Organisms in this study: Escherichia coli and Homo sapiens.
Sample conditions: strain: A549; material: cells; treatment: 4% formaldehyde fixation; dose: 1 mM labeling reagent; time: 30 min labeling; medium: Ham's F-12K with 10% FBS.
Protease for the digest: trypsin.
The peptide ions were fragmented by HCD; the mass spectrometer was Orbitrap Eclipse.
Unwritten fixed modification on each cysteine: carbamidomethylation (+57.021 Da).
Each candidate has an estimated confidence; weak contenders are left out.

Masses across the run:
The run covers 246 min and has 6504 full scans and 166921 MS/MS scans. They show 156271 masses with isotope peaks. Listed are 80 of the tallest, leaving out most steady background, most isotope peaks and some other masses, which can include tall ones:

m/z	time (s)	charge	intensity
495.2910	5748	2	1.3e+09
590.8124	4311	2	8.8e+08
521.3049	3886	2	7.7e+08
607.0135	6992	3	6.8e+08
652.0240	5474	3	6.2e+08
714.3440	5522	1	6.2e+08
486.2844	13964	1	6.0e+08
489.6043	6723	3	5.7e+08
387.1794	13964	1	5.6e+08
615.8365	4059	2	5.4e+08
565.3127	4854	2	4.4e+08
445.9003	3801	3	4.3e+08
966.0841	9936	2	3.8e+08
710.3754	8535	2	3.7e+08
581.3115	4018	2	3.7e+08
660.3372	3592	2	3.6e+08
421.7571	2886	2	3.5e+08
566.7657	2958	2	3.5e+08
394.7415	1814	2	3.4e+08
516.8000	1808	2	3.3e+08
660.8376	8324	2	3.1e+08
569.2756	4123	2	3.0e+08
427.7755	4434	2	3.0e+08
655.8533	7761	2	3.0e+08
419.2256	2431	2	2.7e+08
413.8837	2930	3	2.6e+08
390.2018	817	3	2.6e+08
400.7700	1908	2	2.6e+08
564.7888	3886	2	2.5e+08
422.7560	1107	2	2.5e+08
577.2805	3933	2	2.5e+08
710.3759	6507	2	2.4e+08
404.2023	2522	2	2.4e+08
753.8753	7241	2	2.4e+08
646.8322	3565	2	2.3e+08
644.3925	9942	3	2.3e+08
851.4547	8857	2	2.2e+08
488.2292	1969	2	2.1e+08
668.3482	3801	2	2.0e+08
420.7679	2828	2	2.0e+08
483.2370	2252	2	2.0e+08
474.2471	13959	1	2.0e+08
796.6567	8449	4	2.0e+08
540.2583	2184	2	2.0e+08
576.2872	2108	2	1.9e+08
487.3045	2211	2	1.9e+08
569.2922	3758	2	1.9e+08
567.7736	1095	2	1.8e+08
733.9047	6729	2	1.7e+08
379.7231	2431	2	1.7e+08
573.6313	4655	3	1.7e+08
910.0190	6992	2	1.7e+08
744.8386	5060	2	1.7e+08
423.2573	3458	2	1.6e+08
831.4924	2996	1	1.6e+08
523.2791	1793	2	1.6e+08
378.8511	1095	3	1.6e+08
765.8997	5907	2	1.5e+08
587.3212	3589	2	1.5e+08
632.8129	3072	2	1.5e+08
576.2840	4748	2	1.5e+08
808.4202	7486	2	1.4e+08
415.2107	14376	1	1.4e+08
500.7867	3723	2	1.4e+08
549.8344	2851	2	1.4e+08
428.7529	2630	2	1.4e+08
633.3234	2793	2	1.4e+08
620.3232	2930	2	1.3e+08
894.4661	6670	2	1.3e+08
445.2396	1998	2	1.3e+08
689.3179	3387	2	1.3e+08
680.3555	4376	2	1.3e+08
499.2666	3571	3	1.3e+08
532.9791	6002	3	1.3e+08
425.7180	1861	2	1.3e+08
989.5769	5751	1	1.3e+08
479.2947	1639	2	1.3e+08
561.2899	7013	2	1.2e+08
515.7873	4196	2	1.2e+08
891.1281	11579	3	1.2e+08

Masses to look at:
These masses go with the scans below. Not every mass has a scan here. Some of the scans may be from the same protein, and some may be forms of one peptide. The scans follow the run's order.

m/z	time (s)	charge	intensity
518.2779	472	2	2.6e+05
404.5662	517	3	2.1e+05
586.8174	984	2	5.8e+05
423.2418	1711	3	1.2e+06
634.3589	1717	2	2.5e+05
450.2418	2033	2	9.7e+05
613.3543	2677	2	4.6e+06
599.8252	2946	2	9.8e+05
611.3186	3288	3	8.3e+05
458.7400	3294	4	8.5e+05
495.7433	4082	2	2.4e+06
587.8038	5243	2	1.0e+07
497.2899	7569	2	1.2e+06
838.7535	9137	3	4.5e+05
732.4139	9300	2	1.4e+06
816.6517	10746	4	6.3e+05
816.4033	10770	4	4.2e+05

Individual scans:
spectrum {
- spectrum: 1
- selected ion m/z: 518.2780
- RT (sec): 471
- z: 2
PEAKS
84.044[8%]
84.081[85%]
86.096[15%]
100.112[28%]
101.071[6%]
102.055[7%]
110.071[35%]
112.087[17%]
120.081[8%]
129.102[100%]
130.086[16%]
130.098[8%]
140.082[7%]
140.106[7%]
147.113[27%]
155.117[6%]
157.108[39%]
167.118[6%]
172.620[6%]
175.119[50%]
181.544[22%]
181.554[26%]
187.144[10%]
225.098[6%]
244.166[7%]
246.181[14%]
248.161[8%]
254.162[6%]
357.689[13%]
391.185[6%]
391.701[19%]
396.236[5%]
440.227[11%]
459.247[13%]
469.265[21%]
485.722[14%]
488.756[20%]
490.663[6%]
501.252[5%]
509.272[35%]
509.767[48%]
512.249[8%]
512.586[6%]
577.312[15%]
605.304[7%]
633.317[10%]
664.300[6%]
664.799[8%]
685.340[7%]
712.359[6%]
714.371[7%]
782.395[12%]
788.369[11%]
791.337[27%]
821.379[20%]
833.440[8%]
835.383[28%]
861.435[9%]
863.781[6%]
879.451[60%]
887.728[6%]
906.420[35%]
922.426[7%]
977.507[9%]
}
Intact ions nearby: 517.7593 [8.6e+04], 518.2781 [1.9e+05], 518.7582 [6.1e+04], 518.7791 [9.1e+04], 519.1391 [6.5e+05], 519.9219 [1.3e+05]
Leading candidate: RPPPEHFR, probability 0.99
Source protein: RNA-binding protein 12B (RBM12B, Q8IXT5)
Assigned peaks:
- E-H2O immonium, 84.044
- E immonium, 102.055
- H immonium, 110.071
- R-NH3 immonium, 112.087
- F immonium, 120.081
- y1-H2O+, 157.108
- y1+, 175.119
- b2+, 254.162
- b6++, 357.689
- y6++, 391.701
- y7++, 440.227
- y3+, 459.247
- parent-H2O++, 509.272
- parent-NH3++, 509.767
- b5+, 577.312
- y5+, 685.340
- b6+, 714.371
- y6+, 782.395
- a7+, 833.440
- b7+, 861.435
- y7+, 879.451

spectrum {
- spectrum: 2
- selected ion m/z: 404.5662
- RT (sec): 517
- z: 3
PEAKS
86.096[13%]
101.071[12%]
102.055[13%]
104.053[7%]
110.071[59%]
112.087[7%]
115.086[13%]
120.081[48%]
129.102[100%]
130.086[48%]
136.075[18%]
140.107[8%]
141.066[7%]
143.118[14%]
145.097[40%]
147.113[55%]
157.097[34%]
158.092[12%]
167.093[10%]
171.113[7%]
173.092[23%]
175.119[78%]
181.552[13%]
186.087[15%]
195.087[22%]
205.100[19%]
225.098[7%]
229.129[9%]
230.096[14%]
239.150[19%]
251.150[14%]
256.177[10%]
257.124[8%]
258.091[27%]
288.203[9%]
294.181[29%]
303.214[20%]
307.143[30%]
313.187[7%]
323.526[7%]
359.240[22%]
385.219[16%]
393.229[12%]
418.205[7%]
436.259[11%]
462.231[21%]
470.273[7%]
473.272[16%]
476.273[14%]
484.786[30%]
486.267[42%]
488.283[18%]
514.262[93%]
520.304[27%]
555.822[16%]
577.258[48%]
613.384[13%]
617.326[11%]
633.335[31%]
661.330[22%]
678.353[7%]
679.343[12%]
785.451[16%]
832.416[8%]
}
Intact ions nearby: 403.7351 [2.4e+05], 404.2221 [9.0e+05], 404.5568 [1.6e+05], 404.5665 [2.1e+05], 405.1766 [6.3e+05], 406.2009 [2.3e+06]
Leading candidate: TAAPSVRPEKR, probability 0.99
Source protein: Ribosome biogenesis protein BOP1 (BOP1, Q14137)
Assigned peaks:
- E immonium, 102.055
- R-NH3 immonium, 112.087
- a2+, 145.097
- y1-NH3+, 158.092
- b2+, 173.092
- y1+, 175.119
- y2+, 303.214
- y8+++, 323.526
- y7++, 436.259
- y8-NH3++, 476.273
- y8++, 484.786
- y9++, 520.304
- y10++, 555.822
Likely interfering peptide: KIHSQEEALR, 3+, precursor 404.22. Ions: y2+ 288.203, y3+ 359.240, y4+ 488.283, y5+ 617.326, y7+ 832.416

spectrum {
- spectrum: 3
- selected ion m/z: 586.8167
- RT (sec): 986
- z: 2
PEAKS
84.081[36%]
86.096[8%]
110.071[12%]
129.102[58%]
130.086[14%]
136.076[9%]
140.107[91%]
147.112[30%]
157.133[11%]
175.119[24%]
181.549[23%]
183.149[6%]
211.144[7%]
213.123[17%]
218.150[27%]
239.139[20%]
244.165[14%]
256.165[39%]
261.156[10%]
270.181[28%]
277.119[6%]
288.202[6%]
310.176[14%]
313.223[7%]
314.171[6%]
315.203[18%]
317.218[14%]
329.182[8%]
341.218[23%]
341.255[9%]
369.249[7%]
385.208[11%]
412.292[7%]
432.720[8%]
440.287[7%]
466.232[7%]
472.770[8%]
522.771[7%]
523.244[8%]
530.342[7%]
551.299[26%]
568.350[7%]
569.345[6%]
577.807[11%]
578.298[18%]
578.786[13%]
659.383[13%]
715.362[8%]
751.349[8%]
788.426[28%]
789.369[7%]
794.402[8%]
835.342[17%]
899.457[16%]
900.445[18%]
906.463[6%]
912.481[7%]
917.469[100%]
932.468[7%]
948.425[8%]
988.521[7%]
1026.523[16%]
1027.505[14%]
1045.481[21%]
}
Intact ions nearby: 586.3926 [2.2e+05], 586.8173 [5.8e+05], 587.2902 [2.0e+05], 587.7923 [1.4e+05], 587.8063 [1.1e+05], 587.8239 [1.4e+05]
Leading candidate: AK(prop)EEERLNK, probability 0.90
Source protein: Very-long-chain (3R)-3-hydroxyacyl-CoA dehydratase 3 (HACD3, Q9P035)
Assigned peaks:
- K-NH3 immonium, 84.081
- L/I immonium, 86.096
- y1-H2O+, 129.102
- y1-NH3+, 130.086
- y1+, 147.112
- b2-NH3+, 239.139
- b2+, 256.165
- y2+, 261.156
- b3+, 385.208
- y4+, 530.342
- y8++, 551.299
- parent-H2O++, 577.807
- parent-NH3++, 578.298
- y5+, 659.383
- y6+, 788.426
- y7-H2O+, 899.457
- y7-NH3+, 900.445
- b7+, 912.481
- y7+, 917.469
- b8+, 1026.523

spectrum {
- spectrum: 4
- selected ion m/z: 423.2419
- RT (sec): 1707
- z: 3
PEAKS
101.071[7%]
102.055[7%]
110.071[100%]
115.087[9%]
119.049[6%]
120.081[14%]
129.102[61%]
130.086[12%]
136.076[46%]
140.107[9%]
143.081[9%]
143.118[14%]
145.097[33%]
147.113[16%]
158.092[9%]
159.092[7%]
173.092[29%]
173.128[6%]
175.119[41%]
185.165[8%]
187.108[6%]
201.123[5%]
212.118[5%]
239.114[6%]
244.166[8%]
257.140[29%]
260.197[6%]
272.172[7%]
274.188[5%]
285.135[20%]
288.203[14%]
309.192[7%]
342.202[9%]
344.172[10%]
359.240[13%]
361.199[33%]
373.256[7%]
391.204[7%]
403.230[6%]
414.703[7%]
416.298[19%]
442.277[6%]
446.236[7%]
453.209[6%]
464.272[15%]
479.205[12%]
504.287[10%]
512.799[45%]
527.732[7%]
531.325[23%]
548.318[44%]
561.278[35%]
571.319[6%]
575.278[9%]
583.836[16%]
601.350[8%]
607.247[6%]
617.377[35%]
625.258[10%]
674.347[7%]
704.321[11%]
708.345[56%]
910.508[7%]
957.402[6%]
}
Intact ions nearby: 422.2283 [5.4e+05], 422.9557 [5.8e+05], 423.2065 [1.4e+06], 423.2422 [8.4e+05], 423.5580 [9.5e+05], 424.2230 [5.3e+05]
Compared with scan 2, the neutral mass is about 56.03 Da heavier. Recurring here: that scan's b2+ and y1+. Moved by the same mass, divided by the ion's charge: that scan's y2+ to 359.240, y7++ to 464.272, y8++ to 512.799, y8+++ to 342.202, y9++ to 548.318.
Leading candidate: TAAPSVRPEK(prop)R, probability 0.90
Source protein: Ribosome biogenesis protein BOP1 (BOP1, Q14137)
Assigned peaks:
- E immonium, 102.055
- a2+, 145.097
- y1-NH3+, 158.092
- b2+, 173.092
- y1+, 175.119
- y8+++, 342.202
- y2+, 359.240
- b9-H2O++, 446.236
- y7++, 464.272
- y8-NH3++, 504.287
- y8++, 512.799
- y9++, 548.318
- y10++, 583.836
- y7-NH3+, 910.508

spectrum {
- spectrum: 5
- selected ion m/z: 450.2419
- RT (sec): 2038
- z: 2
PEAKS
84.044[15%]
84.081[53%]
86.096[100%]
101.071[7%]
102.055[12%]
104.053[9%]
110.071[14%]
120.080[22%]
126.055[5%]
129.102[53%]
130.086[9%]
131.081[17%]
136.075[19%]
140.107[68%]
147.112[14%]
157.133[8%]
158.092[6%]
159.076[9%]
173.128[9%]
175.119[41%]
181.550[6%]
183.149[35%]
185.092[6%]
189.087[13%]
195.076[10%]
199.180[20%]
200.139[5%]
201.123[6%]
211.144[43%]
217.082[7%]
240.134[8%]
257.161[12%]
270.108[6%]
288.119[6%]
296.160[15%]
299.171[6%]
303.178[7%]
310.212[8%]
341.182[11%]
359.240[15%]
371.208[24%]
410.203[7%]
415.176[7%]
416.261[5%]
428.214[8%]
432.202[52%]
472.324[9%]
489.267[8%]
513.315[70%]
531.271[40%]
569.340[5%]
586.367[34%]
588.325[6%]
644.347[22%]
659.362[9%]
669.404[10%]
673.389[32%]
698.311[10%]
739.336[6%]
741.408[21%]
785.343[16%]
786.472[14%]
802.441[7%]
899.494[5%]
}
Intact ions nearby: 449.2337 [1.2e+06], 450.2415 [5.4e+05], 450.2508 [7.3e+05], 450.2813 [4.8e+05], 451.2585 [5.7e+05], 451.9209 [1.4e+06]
Leading candidate: SAPLVPCR, probability 0.99
Source protein: Solute carrier family 22 member 3 (SLC22A3, O75751)
Assigned peaks:
- L/I immonium, 86.096
- a2+, 131.081
- y1-NH3+, 158.092
- b2+, 159.076
- y1+, 175.119
- internal PLV, 310.212
- y6++, 371.208
- y3-NH3+, 415.176
- y3+, 432.202
- y4+, 531.271
- y6+, 741.408
Likely interfering peptide: ETGVPIAGR, 2+, precursor 450.25. Ions: b3+ 288.119, y3+ 303.178, y4+ 416.261, y5+ 513.315, y7+ 669.404

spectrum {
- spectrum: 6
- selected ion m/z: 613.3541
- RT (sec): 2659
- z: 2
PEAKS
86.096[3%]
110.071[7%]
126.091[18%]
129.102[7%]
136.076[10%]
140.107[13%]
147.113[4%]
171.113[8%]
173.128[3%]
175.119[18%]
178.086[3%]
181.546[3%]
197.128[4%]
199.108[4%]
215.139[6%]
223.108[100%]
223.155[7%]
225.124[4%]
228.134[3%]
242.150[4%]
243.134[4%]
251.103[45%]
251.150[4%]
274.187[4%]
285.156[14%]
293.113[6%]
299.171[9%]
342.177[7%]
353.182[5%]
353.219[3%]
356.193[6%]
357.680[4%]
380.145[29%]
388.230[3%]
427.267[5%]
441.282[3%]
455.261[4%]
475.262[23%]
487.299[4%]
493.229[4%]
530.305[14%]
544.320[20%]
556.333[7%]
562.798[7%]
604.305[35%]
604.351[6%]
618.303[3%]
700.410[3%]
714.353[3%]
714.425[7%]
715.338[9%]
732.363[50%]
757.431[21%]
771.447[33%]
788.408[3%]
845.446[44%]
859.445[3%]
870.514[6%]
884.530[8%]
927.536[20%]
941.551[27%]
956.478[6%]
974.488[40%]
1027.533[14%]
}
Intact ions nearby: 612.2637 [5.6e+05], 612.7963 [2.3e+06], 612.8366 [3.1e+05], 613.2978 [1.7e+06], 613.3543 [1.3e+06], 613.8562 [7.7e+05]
Leading candidate: none found

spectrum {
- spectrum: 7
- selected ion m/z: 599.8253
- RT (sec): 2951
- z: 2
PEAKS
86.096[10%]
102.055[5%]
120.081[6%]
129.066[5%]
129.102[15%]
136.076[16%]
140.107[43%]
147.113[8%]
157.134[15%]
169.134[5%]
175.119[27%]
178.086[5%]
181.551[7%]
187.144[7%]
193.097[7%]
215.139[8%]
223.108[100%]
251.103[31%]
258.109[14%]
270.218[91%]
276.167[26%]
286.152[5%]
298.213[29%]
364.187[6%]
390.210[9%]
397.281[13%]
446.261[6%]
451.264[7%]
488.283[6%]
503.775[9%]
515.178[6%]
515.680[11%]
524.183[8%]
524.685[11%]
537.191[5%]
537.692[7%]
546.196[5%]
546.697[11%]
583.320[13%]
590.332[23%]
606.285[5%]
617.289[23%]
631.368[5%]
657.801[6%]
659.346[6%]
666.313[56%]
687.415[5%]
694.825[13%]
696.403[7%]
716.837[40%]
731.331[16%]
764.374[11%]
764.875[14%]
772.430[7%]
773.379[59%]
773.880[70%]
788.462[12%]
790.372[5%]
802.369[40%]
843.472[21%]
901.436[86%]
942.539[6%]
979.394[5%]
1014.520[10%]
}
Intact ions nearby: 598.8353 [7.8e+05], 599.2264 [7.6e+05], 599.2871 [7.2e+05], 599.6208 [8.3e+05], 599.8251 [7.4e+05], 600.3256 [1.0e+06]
Leading candidate: K(prop)IVANPEDTR, probability 0.90
Source protein: Small ribosomal subunit protein uS15m (MRPS15, P82914)
Assigned peaks:
- L/I immonium, 86.096
- E immonium, 102.055
- a1+, 157.134
- y1+, 175.119
- a2+, 270.218
- y2+, 276.167
- b2+, 298.213
- b3+, 397.281
- y5+, 617.289
- y6+, 731.331
- y7+, 802.369
- y8+, 901.436
- y9+, 1014.520

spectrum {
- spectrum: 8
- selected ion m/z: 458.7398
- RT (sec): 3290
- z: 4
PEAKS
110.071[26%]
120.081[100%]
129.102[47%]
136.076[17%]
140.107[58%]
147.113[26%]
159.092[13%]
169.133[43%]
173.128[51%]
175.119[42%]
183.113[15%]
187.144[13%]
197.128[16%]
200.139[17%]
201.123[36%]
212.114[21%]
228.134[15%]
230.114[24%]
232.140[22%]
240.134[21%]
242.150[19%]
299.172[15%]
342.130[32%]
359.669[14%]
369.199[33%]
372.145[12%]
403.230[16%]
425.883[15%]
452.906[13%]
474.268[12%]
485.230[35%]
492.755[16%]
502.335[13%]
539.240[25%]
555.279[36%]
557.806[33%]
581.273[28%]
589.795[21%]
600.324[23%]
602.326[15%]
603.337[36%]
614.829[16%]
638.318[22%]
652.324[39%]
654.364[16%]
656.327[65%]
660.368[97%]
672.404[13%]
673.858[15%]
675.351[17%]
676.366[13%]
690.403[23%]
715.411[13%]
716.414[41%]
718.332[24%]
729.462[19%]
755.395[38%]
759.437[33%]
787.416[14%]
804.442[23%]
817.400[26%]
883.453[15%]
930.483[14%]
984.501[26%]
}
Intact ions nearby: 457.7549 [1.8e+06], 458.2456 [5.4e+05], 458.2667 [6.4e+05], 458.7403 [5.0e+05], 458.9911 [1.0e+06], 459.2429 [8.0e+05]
Leading candidate: ICHGK(prop)PVTQVTWHGR, probability 0.90
Source protein: Ribosome biogenesis protein BOP1 (BOP1, Q14137)
Assigned peaks:
- H immonium, 110.071
- W immonium, 159.092
- y1+, 175.119
- y2+, 232.140
- y3+, 369.199
- y8++, 492.755
- internal CHGK(prop), 539.240
- y4+, 555.279
- y5-H2O+, 638.318
- b5+, 652.324
- y5+, 656.327
- y6+, 755.395
- y7+, 883.453
- y8+, 984.501

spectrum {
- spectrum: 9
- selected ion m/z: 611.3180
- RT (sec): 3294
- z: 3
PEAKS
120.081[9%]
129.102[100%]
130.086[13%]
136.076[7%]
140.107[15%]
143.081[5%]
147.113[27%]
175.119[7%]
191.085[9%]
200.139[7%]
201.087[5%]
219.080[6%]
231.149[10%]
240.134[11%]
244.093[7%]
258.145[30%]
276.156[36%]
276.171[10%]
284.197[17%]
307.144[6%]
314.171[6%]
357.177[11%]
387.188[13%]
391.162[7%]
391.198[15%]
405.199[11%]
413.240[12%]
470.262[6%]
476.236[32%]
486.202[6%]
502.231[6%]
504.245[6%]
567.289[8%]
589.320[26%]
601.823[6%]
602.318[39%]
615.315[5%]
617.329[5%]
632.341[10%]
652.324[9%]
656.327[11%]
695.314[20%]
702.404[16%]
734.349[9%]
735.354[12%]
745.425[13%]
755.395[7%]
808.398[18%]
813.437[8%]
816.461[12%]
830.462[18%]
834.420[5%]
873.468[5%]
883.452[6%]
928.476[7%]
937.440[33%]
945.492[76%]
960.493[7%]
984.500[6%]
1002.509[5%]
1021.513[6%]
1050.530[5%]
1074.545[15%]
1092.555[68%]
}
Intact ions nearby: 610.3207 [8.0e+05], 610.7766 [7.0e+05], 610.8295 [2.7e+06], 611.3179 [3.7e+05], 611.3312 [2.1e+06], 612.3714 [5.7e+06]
Leading candidate: ICHGK(prop)PVTQVTWHGR, probability 0.30
Source protein: Ribosome biogenesis protein BOP1 (BOP1, Q14137), if the peptide is right
Assigned peaks:
- y1+, 175.119
- b5+, 652.324
- y5+, 656.327
- y6+, 755.395
- y7+, 883.452
- y8+, 984.500

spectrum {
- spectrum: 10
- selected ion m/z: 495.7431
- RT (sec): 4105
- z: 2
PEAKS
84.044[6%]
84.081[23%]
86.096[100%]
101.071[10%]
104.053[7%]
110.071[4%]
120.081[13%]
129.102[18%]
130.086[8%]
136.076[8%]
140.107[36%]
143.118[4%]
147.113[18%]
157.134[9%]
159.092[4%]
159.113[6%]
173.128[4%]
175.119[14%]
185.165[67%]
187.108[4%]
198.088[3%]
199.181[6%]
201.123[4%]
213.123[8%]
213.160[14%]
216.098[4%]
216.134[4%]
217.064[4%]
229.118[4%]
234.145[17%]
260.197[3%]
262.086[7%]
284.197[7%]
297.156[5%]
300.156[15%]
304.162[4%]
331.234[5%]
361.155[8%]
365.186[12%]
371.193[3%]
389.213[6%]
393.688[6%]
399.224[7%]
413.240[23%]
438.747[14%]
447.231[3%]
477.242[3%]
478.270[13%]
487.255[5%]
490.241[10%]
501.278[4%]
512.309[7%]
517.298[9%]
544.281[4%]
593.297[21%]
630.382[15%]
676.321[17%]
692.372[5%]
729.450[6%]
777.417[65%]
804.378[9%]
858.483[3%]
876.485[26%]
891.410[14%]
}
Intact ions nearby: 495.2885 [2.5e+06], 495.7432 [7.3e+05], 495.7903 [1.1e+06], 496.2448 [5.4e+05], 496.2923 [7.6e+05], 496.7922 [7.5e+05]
Leading candidate: VSQWWER, probability 0.90
Source protein: Very-long-chain (3R)-3-hydroxyacyl-CoA dehydratase 3 (HACD3, Q9P035)
Assigned peaks:
- E-H2O immonium, 84.044
- Q immonium, 101.071
- W immonium, 159.092
- a2+, 159.113
- y1+, 175.119
- b2+, 187.108
- b3-H2O+, 297.156
- y2+, 304.162
- y5-H2O++, 393.688
- y3+, 490.241
- y4+, 676.321
- y5+, 804.378
- y6+, 891.410
Likely interfering peptide: M(ox)NVLADALK, 2+, precursor 495.77. Ions: y1+ 147.113, y2+ 260.197, b2+ 262.086, y3+ 331.234, b3+ 361.155, y5+ 517.298, y6+ 630.382, y7+ 729.450

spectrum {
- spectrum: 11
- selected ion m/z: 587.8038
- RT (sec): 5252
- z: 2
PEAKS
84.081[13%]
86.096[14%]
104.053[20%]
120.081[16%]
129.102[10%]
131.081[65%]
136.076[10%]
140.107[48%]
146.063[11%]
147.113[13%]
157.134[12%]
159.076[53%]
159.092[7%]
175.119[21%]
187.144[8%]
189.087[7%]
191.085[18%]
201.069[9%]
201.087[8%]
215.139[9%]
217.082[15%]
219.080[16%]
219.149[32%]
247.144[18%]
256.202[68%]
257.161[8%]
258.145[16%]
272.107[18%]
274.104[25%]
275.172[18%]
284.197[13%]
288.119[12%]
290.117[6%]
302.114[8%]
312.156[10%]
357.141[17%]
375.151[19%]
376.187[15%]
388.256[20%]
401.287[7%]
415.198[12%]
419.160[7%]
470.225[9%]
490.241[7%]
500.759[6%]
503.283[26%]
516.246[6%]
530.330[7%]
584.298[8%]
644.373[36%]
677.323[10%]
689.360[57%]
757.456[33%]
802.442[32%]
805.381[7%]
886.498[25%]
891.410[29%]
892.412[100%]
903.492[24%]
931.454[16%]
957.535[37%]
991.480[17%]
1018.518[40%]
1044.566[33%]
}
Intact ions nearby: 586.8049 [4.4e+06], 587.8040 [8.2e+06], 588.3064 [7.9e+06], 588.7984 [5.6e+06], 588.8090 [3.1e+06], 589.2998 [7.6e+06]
Leading candidate: unidentified

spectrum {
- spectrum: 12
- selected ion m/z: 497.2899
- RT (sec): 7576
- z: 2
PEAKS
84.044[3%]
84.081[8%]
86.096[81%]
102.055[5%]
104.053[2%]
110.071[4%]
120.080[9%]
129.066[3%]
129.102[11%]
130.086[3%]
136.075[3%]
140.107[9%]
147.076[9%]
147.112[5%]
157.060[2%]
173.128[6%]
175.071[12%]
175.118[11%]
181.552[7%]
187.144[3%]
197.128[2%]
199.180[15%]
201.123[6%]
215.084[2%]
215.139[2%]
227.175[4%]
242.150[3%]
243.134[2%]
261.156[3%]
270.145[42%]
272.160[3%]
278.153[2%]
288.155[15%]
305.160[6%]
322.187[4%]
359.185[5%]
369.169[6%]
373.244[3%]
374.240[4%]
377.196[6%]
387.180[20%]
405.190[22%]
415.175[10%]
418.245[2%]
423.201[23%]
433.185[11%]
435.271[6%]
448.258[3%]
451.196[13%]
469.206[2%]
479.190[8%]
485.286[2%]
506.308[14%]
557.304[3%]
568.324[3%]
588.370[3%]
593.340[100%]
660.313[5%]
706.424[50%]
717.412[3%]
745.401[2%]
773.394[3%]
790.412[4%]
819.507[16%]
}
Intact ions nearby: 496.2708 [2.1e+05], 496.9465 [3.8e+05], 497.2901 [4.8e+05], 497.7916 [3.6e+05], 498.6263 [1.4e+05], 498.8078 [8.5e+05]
Leading candidate: SSLISALFR, probability 0.99
Source protein: ATP-binding cassette sub-family C member 4 (ABCC4, O15439)
Assigned peaks:
- L/I immonium, 86.096
- F immonium, 120.080
- a2+, 147.076
- b2-H2O+, 157.060
- internal SL-CO, 173.128
- b2+, 175.071
- y1+, 175.118
- internal LI-CO, 199.180
- internal SL, 201.123
- internal LI, 227.175
- b3-H2O+, 270.145
- internal ISA, 272.160
- b3+, 288.155
- y2-NH3+, 305.160
- y2+, 322.187
- y3-NH3+, 418.245
- y3+, 435.271
- y4+, 506.308
- y5+, 593.340
- y6+, 706.424
- y7+, 819.507

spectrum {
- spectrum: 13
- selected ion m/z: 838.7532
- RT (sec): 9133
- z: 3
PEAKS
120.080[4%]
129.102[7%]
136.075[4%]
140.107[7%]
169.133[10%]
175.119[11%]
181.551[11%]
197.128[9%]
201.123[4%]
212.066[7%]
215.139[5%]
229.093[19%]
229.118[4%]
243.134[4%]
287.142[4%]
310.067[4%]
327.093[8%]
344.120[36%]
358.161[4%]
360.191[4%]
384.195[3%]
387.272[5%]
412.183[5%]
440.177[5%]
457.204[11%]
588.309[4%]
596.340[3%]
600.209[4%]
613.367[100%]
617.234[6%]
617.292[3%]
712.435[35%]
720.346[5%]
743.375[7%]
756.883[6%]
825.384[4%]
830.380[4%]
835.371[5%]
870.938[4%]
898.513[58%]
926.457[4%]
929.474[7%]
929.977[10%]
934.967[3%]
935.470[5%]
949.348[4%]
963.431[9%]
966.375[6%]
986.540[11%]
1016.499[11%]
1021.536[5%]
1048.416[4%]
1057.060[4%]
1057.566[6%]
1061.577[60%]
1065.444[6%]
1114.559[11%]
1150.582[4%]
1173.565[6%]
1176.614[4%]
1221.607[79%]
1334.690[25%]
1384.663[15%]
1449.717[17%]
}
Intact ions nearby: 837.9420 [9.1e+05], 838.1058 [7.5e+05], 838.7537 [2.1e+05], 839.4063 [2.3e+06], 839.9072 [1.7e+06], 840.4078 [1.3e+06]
Leading candidate: (ac)-MLPVYQEVKPNPLQDANLCSR, probability 0.90
Source protein: ATP-binding cassette sub-family C member 4 (ABCC4, O15439)
Assigned peaks:
- Y immonium, 136.075
- y1+, 175.119
- b2+, 287.142
- b3+, 384.195
- y6+, 720.346
- y19+++, 743.375
- y13++, 756.883
- y7+, 835.371
- y15++, 870.938
- y16-NH3++, 926.457
- y16++, 934.967
- y16++ isotope, 935.470
- y8+, 963.431
- y17++, 1016.499
- y19++, 1114.559
- y10+, 1173.565
- y12+, 1384.663

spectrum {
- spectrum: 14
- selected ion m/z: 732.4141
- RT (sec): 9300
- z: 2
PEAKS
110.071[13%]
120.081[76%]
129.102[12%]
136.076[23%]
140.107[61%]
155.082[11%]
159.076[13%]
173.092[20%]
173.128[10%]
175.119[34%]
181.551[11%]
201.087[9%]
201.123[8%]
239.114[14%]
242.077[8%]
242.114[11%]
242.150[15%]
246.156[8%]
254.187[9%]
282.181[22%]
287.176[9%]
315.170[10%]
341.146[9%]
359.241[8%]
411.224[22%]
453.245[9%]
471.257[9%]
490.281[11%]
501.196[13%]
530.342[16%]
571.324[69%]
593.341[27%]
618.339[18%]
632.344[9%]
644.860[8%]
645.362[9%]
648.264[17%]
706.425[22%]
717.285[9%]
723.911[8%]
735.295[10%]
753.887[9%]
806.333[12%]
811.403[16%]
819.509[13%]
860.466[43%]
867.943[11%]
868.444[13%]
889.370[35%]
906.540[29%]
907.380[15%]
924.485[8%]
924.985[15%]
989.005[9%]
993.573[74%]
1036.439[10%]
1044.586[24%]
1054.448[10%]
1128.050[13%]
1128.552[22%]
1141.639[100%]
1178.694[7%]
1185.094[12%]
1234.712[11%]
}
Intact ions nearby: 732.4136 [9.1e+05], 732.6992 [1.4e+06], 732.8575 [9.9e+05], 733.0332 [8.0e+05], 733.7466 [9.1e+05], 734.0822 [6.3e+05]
Against scan 12, this peptide measures about 470.25 Da heavier. Recurring here: scan 12's y1+, y5+, y6+ and y7+.
Leading candidate: TGAGK(prop)SSLISALFR, probability 0.90
Source protein: ATP-binding cassette sub-family C member 4 (ABCC4, O15439)
Assigned peaks:
- F immonium, 120.081
- b2+, 159.076
- y1+, 175.119
- b5-H2O+, 453.245
- b5+, 471.257
- y5+, 593.341
- y12-NH3++, 644.860
- b13++, 645.362
- y6+, 706.425
- y7+, 819.509
- y8+, 906.540
- y9+, 993.573
- y11+, 1234.712

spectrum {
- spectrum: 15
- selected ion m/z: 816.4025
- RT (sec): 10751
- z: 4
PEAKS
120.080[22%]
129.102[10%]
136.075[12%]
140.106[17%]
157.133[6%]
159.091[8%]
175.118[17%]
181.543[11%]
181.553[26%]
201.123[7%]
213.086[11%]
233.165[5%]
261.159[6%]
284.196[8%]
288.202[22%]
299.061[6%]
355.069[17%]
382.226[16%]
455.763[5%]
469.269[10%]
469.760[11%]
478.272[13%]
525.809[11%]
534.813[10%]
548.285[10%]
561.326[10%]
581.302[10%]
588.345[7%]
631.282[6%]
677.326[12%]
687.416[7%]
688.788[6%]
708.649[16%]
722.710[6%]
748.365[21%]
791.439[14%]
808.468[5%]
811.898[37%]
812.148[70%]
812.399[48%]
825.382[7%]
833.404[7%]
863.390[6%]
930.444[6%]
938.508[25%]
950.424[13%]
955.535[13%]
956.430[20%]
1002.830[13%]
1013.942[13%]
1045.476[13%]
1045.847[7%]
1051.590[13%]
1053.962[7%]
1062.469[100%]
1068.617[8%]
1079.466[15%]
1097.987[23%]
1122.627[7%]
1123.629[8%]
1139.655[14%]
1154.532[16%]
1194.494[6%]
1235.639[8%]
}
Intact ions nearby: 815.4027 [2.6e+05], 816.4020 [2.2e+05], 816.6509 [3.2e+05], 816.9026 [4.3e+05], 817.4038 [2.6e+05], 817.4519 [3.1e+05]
Leading candidate: QEK(prop)RPLFLAPDFDRWLDESDAEMELR, probability 0.90
Source protein: Very-long-chain (3R)-3-hydroxyacyl-CoA dehydratase 3 (HACD3, Q9P035)
Assigned peaks:
- F immonium, 120.080
- W immonium, 159.091
- y1+, 175.118
- internal PD, 213.086
- internal LF-CO, 233.165
- internal LF, 261.159
- y2+, 288.202
- b7-H2O++, 469.269
- b7-NH3++, 469.760
- b7++, 478.272
- b8-H2O++, 525.809
- b8++, 534.813
- y4+, 548.285
- b9-H2O++, 561.326
- b4-NH3+, 581.302
- internal PDFDR, 631.282
- y5+, 677.326
- y17+++, 708.649
- y6+, 748.365
- b6-NH3+, 791.439
- b6+, 808.468
- parent-H2O++++, 811.898
- parent-NH3++++, 812.148
- parent-NH3++++ isotope, 812.399
- y13++, 825.382
- y7+, 863.390
- b7-NH3+, 938.508
- y8+, 950.424
- b7+, 955.535
- y15++, 956.430
- y16++, 1013.942
- b8-NH3+, 1051.590
- y17-NH3++, 1053.962
- y17++, 1062.469
- b8+, 1068.617
- y9+, 1079.466
- y18++, 1097.987
- b9-NH3+, 1122.627
- b9-NH3+ isotope, 1123.629
- b9+, 1139.655
- y19++, 1154.532
- y10+, 1194.494

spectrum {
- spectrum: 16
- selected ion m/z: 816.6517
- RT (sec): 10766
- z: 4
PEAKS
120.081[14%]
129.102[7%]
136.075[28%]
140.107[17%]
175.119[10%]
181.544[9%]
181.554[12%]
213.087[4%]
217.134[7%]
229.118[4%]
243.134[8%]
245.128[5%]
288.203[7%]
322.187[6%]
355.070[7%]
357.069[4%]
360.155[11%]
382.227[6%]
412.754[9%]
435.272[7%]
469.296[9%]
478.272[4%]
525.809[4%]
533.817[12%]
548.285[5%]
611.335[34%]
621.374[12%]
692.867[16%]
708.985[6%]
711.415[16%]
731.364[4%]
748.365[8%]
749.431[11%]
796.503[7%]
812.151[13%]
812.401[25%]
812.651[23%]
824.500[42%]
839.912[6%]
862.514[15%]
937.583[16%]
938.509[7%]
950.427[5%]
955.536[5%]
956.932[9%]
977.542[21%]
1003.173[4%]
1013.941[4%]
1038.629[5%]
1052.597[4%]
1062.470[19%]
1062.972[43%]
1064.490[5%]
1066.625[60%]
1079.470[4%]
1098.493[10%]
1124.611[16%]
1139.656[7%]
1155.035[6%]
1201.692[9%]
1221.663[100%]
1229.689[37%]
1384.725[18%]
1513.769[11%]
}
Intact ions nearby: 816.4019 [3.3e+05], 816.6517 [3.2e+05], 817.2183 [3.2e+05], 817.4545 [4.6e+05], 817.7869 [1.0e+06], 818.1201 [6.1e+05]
Leading candidate: QEK(prop)RPLFLAPDFDRWLDESDAEMELR selected as M+1, probability 0.40
Source protein: Very-long-chain (3R)-3-hydroxyacyl-CoA dehydratase 3 (HACD3, Q9P035), if the peptide is right
Assigned peaks:
- F immonium, 120.081
- y1+, 175.119
- y2+, 288.203
- b7++, 478.272
- b8-H2O++, 525.809
- y4+, 548.285
- y6+, 748.365
- parent-NH3++++, 812.151
- parent-NH3++++ isotope, 812.401
- parent-NH3++++ 2nd isotope, 812.651
- b7-NH3+, 938.509
- y8+, 950.427
- b7+, 955.536
- y16++, 1013.941
- y17++, 1062.470
- y17++ isotope, 1062.972
- y9+, 1079.470
- b9+, 1139.656

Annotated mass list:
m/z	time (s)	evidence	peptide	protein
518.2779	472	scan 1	RPPPEHFR	RBM12B
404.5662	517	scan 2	TAAPSVRPEKR	BOP1
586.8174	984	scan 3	AK(prop)EEERLNK	HACD3
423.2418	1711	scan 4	TAAPSVRPEK(prop)R	BOP1
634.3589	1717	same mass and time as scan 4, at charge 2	TAAPSVRPEK(prop)R	BOP1
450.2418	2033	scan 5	SAPLVPCR	SLC22A3
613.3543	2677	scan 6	unlabelled	-
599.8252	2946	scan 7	K(prop)IVANPEDTR	MRPS15
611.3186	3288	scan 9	ICHGK(prop)PVTQVTWHGR (only a guess)	BOP1, if the peptide is right
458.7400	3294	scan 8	ICHGK(prop)PVTQVTWHGR	BOP1
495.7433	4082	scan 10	VSQWWER	HACD3
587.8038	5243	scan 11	unlabelled	-
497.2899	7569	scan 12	SSLISALFR	ABCC4
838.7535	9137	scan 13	(ac)-MLPVYQEVKPNPLQDANLCSR	ABCC4
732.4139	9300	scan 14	TGAGK(prop)SSLISALFR	ABCC4
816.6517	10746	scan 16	QEK(prop)RPLFLAPDFDRWLDESDAEMELR selected as M+1 (only a guess)	HACD3, if the peptide is right
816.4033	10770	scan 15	QEK(prop)RPLFLAPDFDRWLDESDAEMELR	HACD3

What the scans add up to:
- Scans 2, 4 and 8: 2 peptides of Ribosome biogenesis protein BOP1 (BOP1, Q14137). These scans cover residues 10-20 and 531-545 of its 746 residues. Scan 9 may belong here too.
- Scans 3, 10 and 15: 3 peptides of Very-long-chain (3R)-3-hydroxyacyl-CoA dehydratase 3 (HACD3, Q9P035). These scans cover residues 86-92 and 96-130 of its 362 residues. Scan 16 may belong here too.
- Scans 12, 13 and 14: 3 peptides of ATP-binding cassette sub-family C member 4 (ABCC4, O15439). These scans cover residues 1-21 and 1077-1090 of its 1325 residues.